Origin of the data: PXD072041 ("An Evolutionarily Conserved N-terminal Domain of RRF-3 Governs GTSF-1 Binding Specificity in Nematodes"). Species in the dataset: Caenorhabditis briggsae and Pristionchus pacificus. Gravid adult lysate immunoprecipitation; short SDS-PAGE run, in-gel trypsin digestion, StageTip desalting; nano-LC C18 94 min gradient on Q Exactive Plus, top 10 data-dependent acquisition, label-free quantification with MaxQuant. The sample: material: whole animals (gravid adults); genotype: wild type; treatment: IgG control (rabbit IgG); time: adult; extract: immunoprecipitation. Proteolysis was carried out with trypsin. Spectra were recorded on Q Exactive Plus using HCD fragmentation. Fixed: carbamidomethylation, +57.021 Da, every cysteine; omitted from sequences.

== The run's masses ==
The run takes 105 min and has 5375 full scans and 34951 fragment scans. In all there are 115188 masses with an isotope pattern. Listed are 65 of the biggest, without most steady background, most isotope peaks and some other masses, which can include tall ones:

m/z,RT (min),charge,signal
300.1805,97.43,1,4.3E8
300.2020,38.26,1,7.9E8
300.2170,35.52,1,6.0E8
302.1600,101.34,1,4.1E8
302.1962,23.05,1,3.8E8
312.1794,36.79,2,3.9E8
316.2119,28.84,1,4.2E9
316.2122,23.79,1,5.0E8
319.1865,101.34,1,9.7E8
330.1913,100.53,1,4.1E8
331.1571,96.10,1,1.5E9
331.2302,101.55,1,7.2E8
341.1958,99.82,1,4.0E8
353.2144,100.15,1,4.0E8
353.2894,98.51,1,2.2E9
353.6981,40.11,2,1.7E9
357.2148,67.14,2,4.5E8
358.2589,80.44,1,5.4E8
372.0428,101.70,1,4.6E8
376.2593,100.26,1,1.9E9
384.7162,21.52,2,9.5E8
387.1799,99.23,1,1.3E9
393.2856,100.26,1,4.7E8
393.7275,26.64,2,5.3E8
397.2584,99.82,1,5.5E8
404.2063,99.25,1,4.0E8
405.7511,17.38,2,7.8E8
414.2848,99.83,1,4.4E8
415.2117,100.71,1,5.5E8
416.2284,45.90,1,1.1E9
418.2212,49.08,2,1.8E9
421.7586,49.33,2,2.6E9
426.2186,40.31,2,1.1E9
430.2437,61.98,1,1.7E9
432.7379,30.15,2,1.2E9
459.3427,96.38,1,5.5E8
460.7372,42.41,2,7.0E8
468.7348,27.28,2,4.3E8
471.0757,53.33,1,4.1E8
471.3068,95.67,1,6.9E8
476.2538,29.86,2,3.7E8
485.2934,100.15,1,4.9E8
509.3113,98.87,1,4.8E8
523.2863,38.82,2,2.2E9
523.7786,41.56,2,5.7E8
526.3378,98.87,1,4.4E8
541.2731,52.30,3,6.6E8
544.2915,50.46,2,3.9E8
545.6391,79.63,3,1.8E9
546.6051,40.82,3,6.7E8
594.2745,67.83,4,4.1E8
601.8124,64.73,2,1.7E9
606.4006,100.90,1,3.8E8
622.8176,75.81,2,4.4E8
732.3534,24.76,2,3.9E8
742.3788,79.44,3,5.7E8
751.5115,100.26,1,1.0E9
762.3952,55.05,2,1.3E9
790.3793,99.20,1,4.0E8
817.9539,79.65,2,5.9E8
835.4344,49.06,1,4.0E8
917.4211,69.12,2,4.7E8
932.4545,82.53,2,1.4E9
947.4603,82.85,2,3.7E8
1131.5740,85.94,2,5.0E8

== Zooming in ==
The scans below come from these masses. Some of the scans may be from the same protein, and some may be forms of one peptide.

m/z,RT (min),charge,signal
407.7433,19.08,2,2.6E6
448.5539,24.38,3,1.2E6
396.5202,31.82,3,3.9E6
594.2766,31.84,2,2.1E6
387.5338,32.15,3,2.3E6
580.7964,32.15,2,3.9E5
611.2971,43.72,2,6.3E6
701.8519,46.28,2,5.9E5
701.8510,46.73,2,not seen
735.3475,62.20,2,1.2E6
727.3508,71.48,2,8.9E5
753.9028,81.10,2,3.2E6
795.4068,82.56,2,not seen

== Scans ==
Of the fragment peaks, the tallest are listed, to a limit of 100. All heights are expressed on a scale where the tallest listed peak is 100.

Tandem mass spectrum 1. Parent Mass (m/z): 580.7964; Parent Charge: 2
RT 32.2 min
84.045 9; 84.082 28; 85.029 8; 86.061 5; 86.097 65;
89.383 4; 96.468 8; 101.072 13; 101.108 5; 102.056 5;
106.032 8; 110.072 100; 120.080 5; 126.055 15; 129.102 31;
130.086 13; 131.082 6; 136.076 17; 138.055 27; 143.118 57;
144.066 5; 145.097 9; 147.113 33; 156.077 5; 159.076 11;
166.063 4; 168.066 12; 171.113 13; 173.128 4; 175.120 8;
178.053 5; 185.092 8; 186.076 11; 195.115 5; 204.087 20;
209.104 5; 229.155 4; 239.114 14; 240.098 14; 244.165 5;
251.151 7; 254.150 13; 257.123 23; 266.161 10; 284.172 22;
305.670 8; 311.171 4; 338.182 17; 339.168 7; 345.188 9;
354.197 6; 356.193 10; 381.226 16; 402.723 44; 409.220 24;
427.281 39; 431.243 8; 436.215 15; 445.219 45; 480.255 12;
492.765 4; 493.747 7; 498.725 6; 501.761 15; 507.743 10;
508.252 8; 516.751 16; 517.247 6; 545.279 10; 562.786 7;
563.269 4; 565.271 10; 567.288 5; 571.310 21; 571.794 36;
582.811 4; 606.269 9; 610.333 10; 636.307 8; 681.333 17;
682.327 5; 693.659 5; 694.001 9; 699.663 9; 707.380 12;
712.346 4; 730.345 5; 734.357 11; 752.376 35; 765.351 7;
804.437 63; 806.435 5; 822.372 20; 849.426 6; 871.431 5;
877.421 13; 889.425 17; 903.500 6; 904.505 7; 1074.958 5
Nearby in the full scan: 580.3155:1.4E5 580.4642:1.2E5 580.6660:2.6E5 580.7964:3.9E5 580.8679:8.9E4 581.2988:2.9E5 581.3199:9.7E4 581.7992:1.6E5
Proposed peptides:
  ASLHASYFHK 99%
Annotated peaks:
- immonium K-NH3, 84.082
- immonium L/I, 86.097
- immonium K, 101.108
- immonium H, 110.072
- immonium F, 120.080
- y1-H2O, 129.102
- y1-NH3, 130.086
- a2, 131.082
- immonium Y, 136.076
- y1, 147.113
- b2, 159.076
- internal HA, 209.104
- a3, 244.165
- internal LH, 251.151
- b3-H2O, 254.150
- y2-H2O, 266.161
- y2, 284.172
- internal SLH, 338.182
- a4, 381.226
- b4, 409.220
- y3, 431.243
- y7-H2O²⁺, 436.215
- y7²⁺, 445.219
- b5, 480.255
- y8²⁺, 501.761
- b9²⁺, 507.743
- y9²⁺, 545.279
- b6, 567.288
- precursor-H2O²⁺, 571.794
- y5, 681.333
- b7-H2O, 712.346
- b7, 730.345
- y6-H2O, 734.357
- y6, 752.376
- a8, 849.426
- y7-H2O, 871.431
- b8, 877.421
- y7, 889.425

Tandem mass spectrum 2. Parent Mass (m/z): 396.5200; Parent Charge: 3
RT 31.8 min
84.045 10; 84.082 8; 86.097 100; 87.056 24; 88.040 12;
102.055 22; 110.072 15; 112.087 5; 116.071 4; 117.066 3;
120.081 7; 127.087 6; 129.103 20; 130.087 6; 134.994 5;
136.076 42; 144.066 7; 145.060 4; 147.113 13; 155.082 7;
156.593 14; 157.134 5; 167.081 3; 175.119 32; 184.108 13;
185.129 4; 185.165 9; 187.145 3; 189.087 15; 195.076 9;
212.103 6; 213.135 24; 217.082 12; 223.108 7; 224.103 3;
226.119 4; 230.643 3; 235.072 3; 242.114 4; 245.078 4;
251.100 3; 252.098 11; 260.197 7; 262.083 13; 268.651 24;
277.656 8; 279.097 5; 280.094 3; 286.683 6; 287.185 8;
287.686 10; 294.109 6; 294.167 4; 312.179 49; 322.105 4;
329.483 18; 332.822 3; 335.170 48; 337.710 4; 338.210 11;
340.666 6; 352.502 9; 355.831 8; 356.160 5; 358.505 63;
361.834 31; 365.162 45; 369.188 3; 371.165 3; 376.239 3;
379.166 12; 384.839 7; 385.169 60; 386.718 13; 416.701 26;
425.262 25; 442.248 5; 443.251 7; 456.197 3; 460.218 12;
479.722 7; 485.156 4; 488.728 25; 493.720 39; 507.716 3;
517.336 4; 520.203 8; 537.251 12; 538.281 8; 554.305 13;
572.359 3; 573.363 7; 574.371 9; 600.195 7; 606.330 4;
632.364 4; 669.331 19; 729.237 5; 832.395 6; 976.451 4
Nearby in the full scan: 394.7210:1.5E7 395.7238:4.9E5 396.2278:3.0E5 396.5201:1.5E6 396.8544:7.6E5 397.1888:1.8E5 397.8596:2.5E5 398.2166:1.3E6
Proposed peptides:
  NPGSYDELHR 99%
Annotated peaks:
- immonium E-H2O, 84.045
- immonium L/I, 86.097
- a1, 87.056
- immonium D, 88.040
- immonium E, 102.055
- immonium H, 110.072
- immonium R-NH3, 112.087
- internal GS-CO, 117.066
- internal PG-CO, 127.087
- immonium Y, 136.076
- internal GS, 145.060
- internal PG, 155.082
- y2²⁺, 156.593
- y1, 175.119
- a2, 184.108
- b2-NH3, 195.076
- b2, 212.103
- y3²⁺, 213.135
- internal DE-CO, 217.082
- internal PGS-H2O, 224.103
- internal PGS, 242.114
- internal DE, 245.078
- b3-NH3, 252.098
- y4-H2O²⁺, 268.651
- y4²⁺, 277.656
- internal YD, 279.097
- y2-H2O, 294.167
- y2, 312.179
- y5²⁺, 335.170
- b4, 356.160
- y9³⁺, 358.505
- y6²⁺, 416.701
- y3, 425.262
- y7²⁺, 460.218
- y8-H2O²⁺, 479.722
- y8²⁺, 488.728
- internal PGSYD, 520.203
- y9²⁺, 537.251
- y4, 554.305
- y5, 669.331
- y6, 832.395
- y8, 976.451

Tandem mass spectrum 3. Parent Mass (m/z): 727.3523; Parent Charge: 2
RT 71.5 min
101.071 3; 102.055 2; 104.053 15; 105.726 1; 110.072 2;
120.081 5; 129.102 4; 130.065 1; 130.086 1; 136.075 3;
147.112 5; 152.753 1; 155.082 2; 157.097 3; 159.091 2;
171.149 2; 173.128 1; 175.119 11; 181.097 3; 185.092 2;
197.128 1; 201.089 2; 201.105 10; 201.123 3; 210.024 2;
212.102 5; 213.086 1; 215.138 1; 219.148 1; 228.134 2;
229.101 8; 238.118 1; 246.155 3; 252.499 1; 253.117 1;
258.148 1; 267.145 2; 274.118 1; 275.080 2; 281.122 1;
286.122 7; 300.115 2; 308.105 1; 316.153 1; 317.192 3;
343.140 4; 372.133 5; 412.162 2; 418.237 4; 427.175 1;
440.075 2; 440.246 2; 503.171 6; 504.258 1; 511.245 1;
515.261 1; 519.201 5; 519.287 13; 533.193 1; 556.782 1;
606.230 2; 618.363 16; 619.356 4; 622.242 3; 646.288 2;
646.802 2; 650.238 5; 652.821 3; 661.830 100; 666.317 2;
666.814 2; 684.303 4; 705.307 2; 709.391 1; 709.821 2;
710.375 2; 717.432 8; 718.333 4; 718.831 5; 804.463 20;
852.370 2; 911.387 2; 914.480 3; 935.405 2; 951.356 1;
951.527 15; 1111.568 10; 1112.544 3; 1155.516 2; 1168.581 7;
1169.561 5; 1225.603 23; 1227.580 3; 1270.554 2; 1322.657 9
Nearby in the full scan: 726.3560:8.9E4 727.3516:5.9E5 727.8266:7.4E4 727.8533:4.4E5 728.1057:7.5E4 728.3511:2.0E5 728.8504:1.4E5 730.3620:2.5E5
Proposed peptides:
  MPGGCFSVVTTAAR 99%
Annotated peaks:
- immonium M, 104.053
- immonium F, 120.081
- internal PG, 155.082
- internal VT-CO, 173.128
- y1, 175.119
- a2, 201.105
- internal VT, 201.123
- internal PGG, 212.102
- b2, 229.101
- y2, 246.155
- internal GGC, 275.080
- b3, 286.122
- internal CF, 308.105
- y3, 317.192
- b4, 343.140
- internal PGGC, 372.133
- y4, 418.237
- b5, 503.171
- internal PGGCF, 519.201
- y5, 519.287
- internal PGGCFS, 606.230
- y6, 618.363
- b6, 650.238
- y13-H2O²⁺, 652.821
- y13²⁺, 661.830
- y7, 717.432
- precursor-H2O²⁺, 718.333
- precursor-NH3²⁺, 718.831
- y8, 804.463
- b9, 935.405
- y9, 951.527
- y10, 1111.568
- y11, 1168.581
- y12, 1225.603
- y13, 1322.657

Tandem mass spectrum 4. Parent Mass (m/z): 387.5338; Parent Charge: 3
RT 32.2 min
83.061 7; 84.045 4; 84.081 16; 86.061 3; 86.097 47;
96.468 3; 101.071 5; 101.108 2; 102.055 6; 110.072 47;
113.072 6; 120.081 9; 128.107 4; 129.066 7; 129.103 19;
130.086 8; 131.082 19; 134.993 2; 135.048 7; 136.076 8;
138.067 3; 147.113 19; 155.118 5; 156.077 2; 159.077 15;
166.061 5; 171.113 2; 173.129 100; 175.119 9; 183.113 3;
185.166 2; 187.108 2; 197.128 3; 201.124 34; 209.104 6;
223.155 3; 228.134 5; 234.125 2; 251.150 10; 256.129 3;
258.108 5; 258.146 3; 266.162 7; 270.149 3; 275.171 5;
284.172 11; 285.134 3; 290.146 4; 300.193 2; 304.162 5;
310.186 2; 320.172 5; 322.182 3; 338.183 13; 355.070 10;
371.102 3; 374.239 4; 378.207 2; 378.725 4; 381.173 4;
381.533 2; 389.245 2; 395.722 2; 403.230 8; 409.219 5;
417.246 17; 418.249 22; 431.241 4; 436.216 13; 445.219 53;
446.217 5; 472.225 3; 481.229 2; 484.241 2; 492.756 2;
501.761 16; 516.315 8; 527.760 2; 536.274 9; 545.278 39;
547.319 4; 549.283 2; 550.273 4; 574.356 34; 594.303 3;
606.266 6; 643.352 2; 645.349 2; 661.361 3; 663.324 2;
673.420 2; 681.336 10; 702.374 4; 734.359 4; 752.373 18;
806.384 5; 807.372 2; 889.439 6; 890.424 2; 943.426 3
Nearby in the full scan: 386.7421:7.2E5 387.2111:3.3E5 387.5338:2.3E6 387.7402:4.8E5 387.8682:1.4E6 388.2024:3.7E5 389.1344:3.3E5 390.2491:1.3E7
The same neutral mass as scan 1, at another charge and at about the same time. Recurring here: that scan's y2, y3, y5, y6, y7, y7²⁺, y8²⁺ and y9²⁺.
Proposed peptides:
  ASLHASYFHK 99%
Annotated peaks:
- immonium K-NH3, 84.081
- immonium L/I, 86.097
- immonium K, 101.108
- immonium H, 110.072
- immonium F, 120.081
- y1-H2O, 129.103
- y1-NH3, 130.086
- a2, 131.082
- immonium Y, 136.076
- y1, 147.113
- b2, 159.077
- internal SL-CO, 173.129
- internal SL-H2O, 183.113
- internal SL, 201.124
- internal HA, 209.104
- internal LH-CO, 223.155
- internal LH, 251.150
- y2-H2O, 266.162
- y2, 284.172
- internal FH, 285.134
- internal SLH-H2O, 320.172
- internal SLH, 338.183
- precursor-H2O³⁺, 381.533
- b4, 409.219
- y3, 431.241
- y7-H2O²⁺, 436.216
- y7²⁺, 445.219
- y8-H2O²⁺, 492.756
- y8²⁺, 501.761
- y9-H2O²⁺, 536.274
- y9²⁺, 545.278
- b6-H2O, 549.283
- y4, 594.303
- y5-H2O, 663.324
- y5, 681.336
- y6-H2O, 734.359
- y6, 752.373
- y7, 889.439

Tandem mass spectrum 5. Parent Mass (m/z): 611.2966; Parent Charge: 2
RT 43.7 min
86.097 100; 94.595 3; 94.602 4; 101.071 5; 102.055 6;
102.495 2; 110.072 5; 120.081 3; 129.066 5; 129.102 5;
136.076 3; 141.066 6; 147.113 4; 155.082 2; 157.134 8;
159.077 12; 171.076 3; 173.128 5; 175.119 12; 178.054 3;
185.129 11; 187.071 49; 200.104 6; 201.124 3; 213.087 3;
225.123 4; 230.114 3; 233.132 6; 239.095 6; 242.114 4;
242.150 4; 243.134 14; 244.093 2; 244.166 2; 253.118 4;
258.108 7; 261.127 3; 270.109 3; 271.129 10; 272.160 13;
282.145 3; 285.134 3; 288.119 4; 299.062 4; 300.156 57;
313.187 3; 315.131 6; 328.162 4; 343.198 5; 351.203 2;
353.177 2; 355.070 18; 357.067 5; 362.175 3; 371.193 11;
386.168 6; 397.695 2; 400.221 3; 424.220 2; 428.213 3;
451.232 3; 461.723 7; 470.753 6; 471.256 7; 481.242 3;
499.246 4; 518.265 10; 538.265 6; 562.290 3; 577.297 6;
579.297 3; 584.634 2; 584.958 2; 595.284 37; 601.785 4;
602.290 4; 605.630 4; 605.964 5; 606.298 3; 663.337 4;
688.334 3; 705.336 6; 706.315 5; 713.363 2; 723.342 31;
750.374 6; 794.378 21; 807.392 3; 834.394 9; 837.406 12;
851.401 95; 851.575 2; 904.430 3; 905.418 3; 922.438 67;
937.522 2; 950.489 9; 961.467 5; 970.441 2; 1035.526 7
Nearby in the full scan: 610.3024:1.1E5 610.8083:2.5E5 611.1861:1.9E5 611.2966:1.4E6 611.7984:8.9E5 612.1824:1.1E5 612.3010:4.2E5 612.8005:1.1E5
Proposed peptides:
  GEIAGAQGSFER 99%
Annotated peaks:
- immonium L/I, 86.097
- immonium Q, 101.071
- immonium E, 102.055
- immonium F, 120.081
- internal AG, 129.066
- internal IA-CO, 157.134
- a2, 159.077
- y1, 175.119
- internal IA, 185.129
- b2, 187.071
- internal AQ, 200.104
- internal EI-H2O, 225.123
- internal IAG, 242.150
- internal EI, 243.134
- a3, 272.160
- b3-H2O, 282.145
- b3, 300.156
- internal IAGA, 313.187
- internal AGAQ, 328.162
- a4, 343.198
- y6²⁺, 362.175
- b4, 371.193
- y7²⁺, 397.695
- a5, 400.221
- b5, 428.213
- y3, 451.232
- y9²⁺, 461.723
- b6-H2O, 481.242
- y10²⁺, 518.265
- y4, 538.265
- y5, 595.284
- precursor-H2O²⁺, 602.290
- y6-H2O, 705.336
- y6-NH3, 706.315
- y6, 723.342
- y7, 794.378
- y8, 851.401
- y9-H2O, 904.430
- y9-NH3, 905.418
- y9, 922.438
- y10, 1035.526

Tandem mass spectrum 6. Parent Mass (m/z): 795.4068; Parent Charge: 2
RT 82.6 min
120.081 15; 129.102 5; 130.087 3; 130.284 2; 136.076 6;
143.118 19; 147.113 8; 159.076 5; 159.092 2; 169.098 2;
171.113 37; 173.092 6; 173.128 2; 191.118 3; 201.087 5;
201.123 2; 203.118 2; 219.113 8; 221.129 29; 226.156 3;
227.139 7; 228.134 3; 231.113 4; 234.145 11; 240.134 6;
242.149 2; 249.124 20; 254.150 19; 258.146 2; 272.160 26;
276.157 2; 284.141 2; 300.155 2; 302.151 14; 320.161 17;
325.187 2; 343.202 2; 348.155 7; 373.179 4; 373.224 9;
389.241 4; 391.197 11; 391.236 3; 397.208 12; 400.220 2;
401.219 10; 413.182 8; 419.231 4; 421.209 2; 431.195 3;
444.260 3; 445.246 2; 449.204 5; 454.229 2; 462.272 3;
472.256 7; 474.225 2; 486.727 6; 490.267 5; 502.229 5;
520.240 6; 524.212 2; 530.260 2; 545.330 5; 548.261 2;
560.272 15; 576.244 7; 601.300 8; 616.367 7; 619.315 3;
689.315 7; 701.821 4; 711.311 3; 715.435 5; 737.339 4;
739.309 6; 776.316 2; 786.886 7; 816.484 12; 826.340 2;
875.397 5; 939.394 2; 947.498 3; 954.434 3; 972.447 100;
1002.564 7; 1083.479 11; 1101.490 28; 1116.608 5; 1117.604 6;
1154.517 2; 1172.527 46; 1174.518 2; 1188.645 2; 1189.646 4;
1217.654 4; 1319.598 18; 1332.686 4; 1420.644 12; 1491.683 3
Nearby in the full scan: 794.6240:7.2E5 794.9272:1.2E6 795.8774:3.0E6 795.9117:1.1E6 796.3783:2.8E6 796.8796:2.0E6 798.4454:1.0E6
Proposed peptides:
  ASVDTNWTVAGVLEK 90%
Annotated peaks:
- y1-H2O, 129.102
- y1-NH3, 130.087
- y1, 147.113
- b2, 159.076
- immonium W, 159.092
- b3-H2O, 240.134
- b3, 258.146
- y2, 276.157
- y3, 389.241
- b5, 474.225
- y5, 545.330
- y6, 616.367
- y7, 715.435
- y8, 816.484
- b8, 875.397
- y9, 1002.564
- y10, 1116.608
- y10 isotope, 1117.604
- y11, 1217.654
- y12, 1332.686

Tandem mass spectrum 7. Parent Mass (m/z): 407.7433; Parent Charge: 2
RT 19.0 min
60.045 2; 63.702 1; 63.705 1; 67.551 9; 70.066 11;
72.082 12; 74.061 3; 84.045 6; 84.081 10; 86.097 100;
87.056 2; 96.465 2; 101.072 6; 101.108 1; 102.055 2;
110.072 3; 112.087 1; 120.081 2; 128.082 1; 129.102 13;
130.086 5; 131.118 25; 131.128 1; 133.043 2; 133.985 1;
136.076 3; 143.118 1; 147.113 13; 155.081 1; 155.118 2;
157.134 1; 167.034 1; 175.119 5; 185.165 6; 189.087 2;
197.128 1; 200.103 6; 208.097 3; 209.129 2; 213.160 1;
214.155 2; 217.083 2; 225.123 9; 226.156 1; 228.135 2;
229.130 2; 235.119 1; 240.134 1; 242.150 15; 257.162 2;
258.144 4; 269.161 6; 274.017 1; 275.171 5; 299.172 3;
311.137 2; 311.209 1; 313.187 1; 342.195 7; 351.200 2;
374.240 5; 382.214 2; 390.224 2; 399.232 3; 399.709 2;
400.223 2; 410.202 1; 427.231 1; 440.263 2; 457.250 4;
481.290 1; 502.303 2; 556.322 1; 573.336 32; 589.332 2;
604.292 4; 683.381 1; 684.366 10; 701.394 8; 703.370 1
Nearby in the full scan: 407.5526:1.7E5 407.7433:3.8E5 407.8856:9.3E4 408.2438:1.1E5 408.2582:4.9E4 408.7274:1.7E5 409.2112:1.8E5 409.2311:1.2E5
Proposed peptides:
  LQAQVQK 90%
Annotated peaks:
- immonium V, 72.082
- immonium Q-NH3, 84.045
- immonium K-NH3, 84.081
- immonium L/I, 86.097
- immonium Q, 101.072
- immonium K, 101.108
- y1-H2O, 129.102
- y1-NH3, 130.086
- y1, 147.113
- internal QA, 200.103
- a2, 214.155
- b2-NH3, 225.123
- internal QV, 228.135
- b2, 242.150
- y2-H2O, 257.162
- y2-NH3, 258.144
- y2, 275.171
- internal AQV, 299.172
- b3, 313.187
- y6²⁺, 351.200
- y3, 374.240
- precursor-NH3²⁺, 399.232
- internal QAQV, 427.231
- y4, 502.303
- y5, 573.336
- y6-NH3, 684.366
- y6, 701.394

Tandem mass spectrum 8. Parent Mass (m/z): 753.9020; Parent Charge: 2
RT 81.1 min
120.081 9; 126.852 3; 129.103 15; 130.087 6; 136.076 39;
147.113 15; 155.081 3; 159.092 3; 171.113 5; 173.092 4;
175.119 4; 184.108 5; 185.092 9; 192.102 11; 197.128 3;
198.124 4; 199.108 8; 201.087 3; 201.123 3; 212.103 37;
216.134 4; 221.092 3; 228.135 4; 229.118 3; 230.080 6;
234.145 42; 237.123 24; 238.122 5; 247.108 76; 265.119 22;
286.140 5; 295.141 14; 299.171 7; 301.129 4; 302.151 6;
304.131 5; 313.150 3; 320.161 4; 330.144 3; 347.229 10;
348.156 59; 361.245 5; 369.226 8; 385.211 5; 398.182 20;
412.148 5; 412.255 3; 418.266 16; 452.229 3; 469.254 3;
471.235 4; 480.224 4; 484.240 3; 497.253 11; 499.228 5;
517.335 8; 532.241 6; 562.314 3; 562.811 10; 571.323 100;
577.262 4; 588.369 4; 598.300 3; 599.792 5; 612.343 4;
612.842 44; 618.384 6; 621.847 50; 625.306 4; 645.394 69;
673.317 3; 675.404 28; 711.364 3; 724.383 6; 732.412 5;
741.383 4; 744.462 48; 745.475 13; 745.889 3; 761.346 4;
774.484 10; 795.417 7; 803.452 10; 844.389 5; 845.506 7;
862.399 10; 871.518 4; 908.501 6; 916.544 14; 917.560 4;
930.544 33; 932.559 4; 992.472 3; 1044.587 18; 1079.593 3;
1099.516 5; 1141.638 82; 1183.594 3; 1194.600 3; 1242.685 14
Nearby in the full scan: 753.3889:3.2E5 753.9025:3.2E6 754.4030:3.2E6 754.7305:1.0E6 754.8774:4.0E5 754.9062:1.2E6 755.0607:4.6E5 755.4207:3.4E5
Proposed peptides:
  YTTPNWVGAVAISK 99%
Annotated peaks:
- y1-H2O, 129.103
- y1-NH3, 130.087
- immonium Y, 136.076
- y1, 147.113
- immonium W, 159.092
- internal AV, 171.113
- internal PN-CO, 184.108
- internal TP, 199.108
- internal IS, 201.123
- internal PN, 212.103
- y2-H2O, 216.134
- internal VGA, 228.135
- y2, 234.145
- a2, 237.123
- b2-H2O, 247.108
- b2, 265.119
- internal TPN-H2O, 295.141
- internal GAVA, 299.171
- internal NW, 301.129
- internal TPN, 313.150
- y3, 347.229
- b3-H2O, 348.156
- internal PNW, 398.182
- y4, 418.266
- internal PNWV, 497.253
- internal TPNW, 499.228
- y5, 517.335
- y11-H2O²⁺, 562.314
- y11-NH3²⁺, 562.811
- y11²⁺, 571.323
- b5, 577.262
- y6, 588.369
- y12-H2O²⁺, 612.842
- y12²⁺, 621.847
- internal PNWVGA, 625.306
- y7, 645.394
- y8, 744.462
- y9, 930.544
- y10, 1044.587
- y11, 1141.638
- y12, 1242.685

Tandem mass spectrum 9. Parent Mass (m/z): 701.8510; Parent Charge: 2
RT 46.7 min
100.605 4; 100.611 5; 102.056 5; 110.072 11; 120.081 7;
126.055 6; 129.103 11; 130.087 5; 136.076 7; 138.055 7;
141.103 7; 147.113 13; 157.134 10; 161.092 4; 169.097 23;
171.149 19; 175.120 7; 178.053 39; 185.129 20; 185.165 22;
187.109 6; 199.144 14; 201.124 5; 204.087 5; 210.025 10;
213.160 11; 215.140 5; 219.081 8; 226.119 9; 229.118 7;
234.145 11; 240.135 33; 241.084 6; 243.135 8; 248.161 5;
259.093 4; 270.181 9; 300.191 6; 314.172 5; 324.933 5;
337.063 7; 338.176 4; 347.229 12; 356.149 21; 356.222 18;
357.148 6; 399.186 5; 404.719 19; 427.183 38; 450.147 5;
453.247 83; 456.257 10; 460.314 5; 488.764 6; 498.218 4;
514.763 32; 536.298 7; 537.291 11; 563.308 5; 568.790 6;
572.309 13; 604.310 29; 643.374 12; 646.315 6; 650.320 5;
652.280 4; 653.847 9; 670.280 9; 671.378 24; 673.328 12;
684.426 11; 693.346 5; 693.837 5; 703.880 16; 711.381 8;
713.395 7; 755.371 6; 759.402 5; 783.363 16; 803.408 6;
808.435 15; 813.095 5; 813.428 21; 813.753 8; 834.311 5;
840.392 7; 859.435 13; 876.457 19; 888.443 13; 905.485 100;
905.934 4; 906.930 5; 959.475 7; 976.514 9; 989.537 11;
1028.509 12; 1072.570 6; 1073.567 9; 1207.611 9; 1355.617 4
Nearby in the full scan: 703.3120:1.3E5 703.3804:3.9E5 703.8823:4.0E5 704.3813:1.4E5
Proposed peptides:
  [Acetyl]-SEPAAPPPSAPPSR 99%
Annotated peaks:
- a1, 102.056
- y1, 175.120
- internal PAA, 240.135
- b2-H2O, 241.084
- b2, 259.093
- b3, 356.149
- a4, 399.186
- y8²⁺, 404.719
- b4, 427.183
- y9²⁺, 453.247
- y4, 456.257
- y10²⁺, 488.764
- b5, 498.218
- precursor-NH3²⁺, 693.346
- y7, 711.381
- y8, 808.435
- y9, 905.485
- y10, 976.514

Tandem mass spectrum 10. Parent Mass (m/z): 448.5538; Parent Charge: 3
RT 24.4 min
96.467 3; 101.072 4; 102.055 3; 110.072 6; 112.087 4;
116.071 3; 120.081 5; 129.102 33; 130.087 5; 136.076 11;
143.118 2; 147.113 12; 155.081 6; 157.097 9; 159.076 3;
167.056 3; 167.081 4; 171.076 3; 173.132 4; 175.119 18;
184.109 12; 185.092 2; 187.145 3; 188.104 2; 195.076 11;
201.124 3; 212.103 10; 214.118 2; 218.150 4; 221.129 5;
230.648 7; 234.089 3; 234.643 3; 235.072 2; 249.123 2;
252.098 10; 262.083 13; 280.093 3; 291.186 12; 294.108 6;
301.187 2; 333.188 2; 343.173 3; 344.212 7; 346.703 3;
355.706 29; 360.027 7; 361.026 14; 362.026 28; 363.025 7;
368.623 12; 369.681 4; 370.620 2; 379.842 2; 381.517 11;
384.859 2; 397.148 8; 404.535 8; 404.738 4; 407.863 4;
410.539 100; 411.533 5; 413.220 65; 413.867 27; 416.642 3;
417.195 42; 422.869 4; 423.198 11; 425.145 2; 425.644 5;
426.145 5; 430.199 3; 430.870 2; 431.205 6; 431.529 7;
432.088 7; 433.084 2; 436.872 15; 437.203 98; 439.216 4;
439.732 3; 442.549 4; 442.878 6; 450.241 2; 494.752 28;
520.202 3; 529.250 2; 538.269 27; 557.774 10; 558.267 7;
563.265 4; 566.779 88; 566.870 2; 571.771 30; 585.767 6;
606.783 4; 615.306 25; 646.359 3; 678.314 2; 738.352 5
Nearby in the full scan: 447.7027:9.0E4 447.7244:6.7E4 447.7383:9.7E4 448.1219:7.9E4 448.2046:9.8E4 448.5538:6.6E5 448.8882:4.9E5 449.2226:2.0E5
Against scan 2, this peptide measures about 156.10 Da heavier. The peaks in common include scan 2's b2 and y1. Moved by the same mass, divided by the ion's charge: scan 2's y2²⁺ to 234.643 (y3²⁺ here), y3²⁺ to 291.186 (y4²⁺ here), y4²⁺ to 355.706 (y5²⁺ here), y5²⁺ to 413.220 (y6²⁺ here), y6²⁺ to 494.752 (y7²⁺ here).
Proposed peptides:
  NPGSYDELHRR 99%
Annotated peaks:
- immonium E, 102.055
- immonium H, 110.072
- immonium R-NH3, 112.087
- immonium Y, 136.076
- y1, 175.119
- a2, 184.109
- b2-NH3, 195.076
- b2, 212.103
- y3²⁺, 234.643
- b3-NH3, 252.098
- y4²⁺, 291.186
- y5-H2O²⁺, 346.703
- y5²⁺, 355.706
- y10³⁺, 410.539
- y6²⁺, 413.220
- precursor-H2O³⁺, 442.549
- precursor-NH3³⁺, 442.878
- y7²⁺, 494.752
- internal PGSYD, 520.202
- y8²⁺, 538.269
- y9-H2O²⁺, 557.774
- y9-NH3²⁺, 558.267
- y9²⁺, 566.779
- y10²⁺, 615.306

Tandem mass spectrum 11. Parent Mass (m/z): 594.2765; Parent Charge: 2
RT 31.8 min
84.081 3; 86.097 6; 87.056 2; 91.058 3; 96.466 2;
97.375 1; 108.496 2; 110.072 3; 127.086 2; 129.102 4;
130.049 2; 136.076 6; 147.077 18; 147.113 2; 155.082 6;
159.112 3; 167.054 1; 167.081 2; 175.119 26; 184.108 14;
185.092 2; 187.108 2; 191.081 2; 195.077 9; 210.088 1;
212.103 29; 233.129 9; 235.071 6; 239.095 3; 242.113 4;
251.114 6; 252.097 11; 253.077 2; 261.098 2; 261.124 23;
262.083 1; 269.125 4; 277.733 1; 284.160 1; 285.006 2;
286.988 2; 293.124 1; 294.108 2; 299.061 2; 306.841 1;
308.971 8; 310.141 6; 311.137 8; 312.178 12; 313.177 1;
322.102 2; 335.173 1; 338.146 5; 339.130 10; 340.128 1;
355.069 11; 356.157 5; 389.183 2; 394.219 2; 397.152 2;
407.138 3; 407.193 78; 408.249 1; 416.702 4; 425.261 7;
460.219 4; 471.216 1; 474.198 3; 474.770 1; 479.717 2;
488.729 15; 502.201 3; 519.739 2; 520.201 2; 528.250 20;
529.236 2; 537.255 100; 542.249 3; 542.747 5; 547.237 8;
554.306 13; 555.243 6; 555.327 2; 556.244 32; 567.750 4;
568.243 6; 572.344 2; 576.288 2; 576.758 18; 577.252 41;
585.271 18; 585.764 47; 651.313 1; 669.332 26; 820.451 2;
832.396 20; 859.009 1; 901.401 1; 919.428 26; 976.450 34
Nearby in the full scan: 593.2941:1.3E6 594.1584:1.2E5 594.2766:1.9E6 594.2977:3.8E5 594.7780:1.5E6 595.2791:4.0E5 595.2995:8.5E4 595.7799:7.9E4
The same neutral mass as scan 2, at another charge and at about the same time. Shared peaks include scan 2's y5, y5²⁺, y6, y6²⁺, y7²⁺, y8, y8²⁺ and y9²⁺.
Proposed peptides:
  NPGSYDELHR 99%
Annotated peaks:
- immonium L/I, 86.097
- a1, 87.056
- immonium H, 110.072
- internal PG-CO, 127.086
- immonium Y, 136.076
- internal PG, 155.082
- y1, 175.119
- a2, 184.108
- b2-NH3, 195.077
- b2, 212.103
- internal PGS, 242.113
- b3-H2O, 251.114
- b3-NH3, 252.097
- b3, 269.125
- y2, 312.178
- y5²⁺, 335.173
- b4-H2O, 338.146
- b4-NH3, 339.130
- b4, 356.157
- y6²⁺, 416.702
- y3, 425.261
- y7²⁺, 460.219
- y8²⁺, 488.729
- internal PGSYD, 520.201
- y9-H2O²⁺, 528.250
- y9²⁺, 537.255
- y4, 554.306
- precursor-H2O²⁺, 585.271
- precursor-NH3²⁺, 585.764
- y5, 669.332
- y6, 832.396
- y7, 919.428
- y8, 976.450

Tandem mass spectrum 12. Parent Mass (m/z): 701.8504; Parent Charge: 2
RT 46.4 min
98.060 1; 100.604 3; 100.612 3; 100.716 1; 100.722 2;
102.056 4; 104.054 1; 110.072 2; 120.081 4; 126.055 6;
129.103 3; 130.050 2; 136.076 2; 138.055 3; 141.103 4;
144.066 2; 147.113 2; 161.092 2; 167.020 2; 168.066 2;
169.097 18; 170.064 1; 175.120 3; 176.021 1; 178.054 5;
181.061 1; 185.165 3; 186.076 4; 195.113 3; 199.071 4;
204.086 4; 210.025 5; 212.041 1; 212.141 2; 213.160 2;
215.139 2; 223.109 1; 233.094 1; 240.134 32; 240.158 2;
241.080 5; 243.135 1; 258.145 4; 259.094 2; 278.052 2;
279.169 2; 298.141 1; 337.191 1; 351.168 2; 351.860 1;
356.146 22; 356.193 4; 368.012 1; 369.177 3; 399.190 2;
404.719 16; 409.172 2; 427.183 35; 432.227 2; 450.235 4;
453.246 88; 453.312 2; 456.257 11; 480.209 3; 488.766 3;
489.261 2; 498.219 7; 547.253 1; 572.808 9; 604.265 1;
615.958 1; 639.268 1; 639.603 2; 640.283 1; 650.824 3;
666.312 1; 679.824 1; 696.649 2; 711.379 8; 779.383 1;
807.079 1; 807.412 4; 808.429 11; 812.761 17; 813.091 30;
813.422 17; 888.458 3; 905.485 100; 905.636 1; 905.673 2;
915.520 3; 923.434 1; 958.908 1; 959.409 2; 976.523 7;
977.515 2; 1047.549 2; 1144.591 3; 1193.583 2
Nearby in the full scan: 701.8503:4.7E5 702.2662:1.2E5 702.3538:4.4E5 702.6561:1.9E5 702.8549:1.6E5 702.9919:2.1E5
Same precursor as scan 9 and at about the same time. Shared peaks include scan 9's y4, y7, y8, y8²⁺, y9, y9²⁺, y10 and y10²⁺.
Proposed peptides:
  [Acetyl]-SEPAAPPPSAPPSR 99%
Annotated peaks:
- a1, 102.056
- b1, 130.050
- internal PA-CO, 141.103
- internal PA, 169.097
- y1, 175.120
- internal PP, 195.113
- internal PAA, 240.134
- b2-H2O, 241.080
- b2, 259.094
- internal EPA, 298.141
- b3, 356.146
- y7²⁺, 356.193
- internal EPAA, 369.177
- a4, 399.190
- y8²⁺, 404.719
- b4-H2O, 409.172
- b4, 427.183
- internal PPPSA, 450.235
- y9²⁺, 453.246
- y4, 456.257
- b5-H2O, 480.209
- y10²⁺, 488.766
- b5, 498.219
- y12²⁺, 572.808
- y7, 711.379
- y8, 808.429
- y9-NH3, 888.458
- y9, 905.485
- y10, 976.523
- y11, 1047.549

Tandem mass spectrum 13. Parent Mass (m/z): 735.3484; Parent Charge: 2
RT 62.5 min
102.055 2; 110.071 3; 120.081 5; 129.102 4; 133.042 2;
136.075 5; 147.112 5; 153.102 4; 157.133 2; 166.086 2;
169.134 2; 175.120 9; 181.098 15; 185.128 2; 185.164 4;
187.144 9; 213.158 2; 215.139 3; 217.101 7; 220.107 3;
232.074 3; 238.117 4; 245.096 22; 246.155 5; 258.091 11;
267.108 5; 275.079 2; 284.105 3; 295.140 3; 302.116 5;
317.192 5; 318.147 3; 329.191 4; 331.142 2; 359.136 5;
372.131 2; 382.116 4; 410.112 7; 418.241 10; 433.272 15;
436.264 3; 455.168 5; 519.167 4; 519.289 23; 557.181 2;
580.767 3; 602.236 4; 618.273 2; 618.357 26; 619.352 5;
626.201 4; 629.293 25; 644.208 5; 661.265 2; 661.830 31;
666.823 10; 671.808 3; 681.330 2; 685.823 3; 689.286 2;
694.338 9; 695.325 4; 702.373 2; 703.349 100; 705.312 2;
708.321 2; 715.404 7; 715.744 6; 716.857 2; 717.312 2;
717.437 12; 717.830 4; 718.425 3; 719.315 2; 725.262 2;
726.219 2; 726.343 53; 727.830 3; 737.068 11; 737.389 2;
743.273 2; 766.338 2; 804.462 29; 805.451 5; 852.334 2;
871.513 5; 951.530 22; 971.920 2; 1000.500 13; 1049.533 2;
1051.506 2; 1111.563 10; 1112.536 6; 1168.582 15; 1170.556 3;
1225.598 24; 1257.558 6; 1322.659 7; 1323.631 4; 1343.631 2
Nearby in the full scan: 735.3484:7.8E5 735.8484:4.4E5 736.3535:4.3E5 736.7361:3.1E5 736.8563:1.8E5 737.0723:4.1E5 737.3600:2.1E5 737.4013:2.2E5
Against scan 3, this peptide measures about 15.99 Da heavier. Shared peaks include scan 3's y7, y8, y9, y10, y11, y12, y13 and y13²⁺. Moved by the same mass: that scan's b2 to 245.096, b3 to 302.116, b4 to 359.136, b5 to 519.167.
Proposed peptides:
  M[Oxidation]PGGCFSVVTTAAR 99%
Annotated peaks:
- immonium F, 120.081
- immonium C(cam), 133.042
- y1, 175.120
- b2-CH4SO, 181.098
- a2, 217.101
- b3-CH4SO, 238.117
- b2, 245.096
- y2, 246.155
- internal GGC, 275.079
- b3-H2O, 284.105
- b4-CH4SO, 295.140
- b3, 302.116
- y3, 317.192
- a4, 331.142
- b4, 359.136
- internal PGGC, 372.131
- y4, 418.241
- b5-CH4SO, 455.168
- b5, 519.167
- y5, 519.289
- b6-CH4SO, 602.236
- y6, 618.357
- y13²⁺, 661.830
- precursor-CH4SO²⁺, 703.349
- y7, 717.437
- precursor-H2O²⁺, 726.343
- y8, 804.462
- b8, 852.334
- y9, 951.530
- y10, 1111.563
- y11, 1168.582
- y12, 1225.598
- y13, 1322.659

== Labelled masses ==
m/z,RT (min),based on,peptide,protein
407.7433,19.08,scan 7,LQAQVQK,Tomm-40 (A0A8R1YIK4)
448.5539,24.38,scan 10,NPGSYDELHRR,Tomm-40 (A0A8R1YIK4)
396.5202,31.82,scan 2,NPGSYDELHR,Tomm-40 (A0A8R1YIK4)
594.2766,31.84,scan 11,NPGSYDELHR,Tomm-40 (A0A8R1YIK4)
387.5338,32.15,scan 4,ASLHASYFHK,Tomm-40 (A0A8R1YIK4)
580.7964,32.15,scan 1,ASLHASYFHK,Tomm-40 (A0A8R1YIK4)
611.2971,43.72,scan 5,GEIAGAQGSFER,Tomm-40 (A0A8R1YIK4)
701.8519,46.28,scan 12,[Acetyl]-SEPAAPPPSAPPSR,Tomm-40 (A0A8R1YIK4)
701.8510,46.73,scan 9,[Acetyl]-SEPAAPPPSAPPSR,Tomm-40 (A0A8R1YIK4)
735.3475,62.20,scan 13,M[Oxidation]PGGCFSVVTTAAR,Tomm-40 (A0A8R1YIK4)
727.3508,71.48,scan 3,MPGGCFSVVTTAAR,Tomm-40 (A0A8R1YIK4)
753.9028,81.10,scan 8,YTTPNWVGAVAISK,Tomm-40 (A0A8R1YIK4)
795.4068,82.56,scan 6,ASVDTNWTVAGVLEK,Tomm-40 (A0A8R1YIK4)

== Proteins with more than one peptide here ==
- Scans 1, 2, 3, 4, 5, 6, 7, 8, 9, 10, 11, 12 and 13: 9 peptides of Tomm-40 (WBGene00114739, A0A8R1YIK4, Pristionchus pacificus). These scans cover residues 2-26, 112-130, 179-216 and 255-269 of its 301 residues.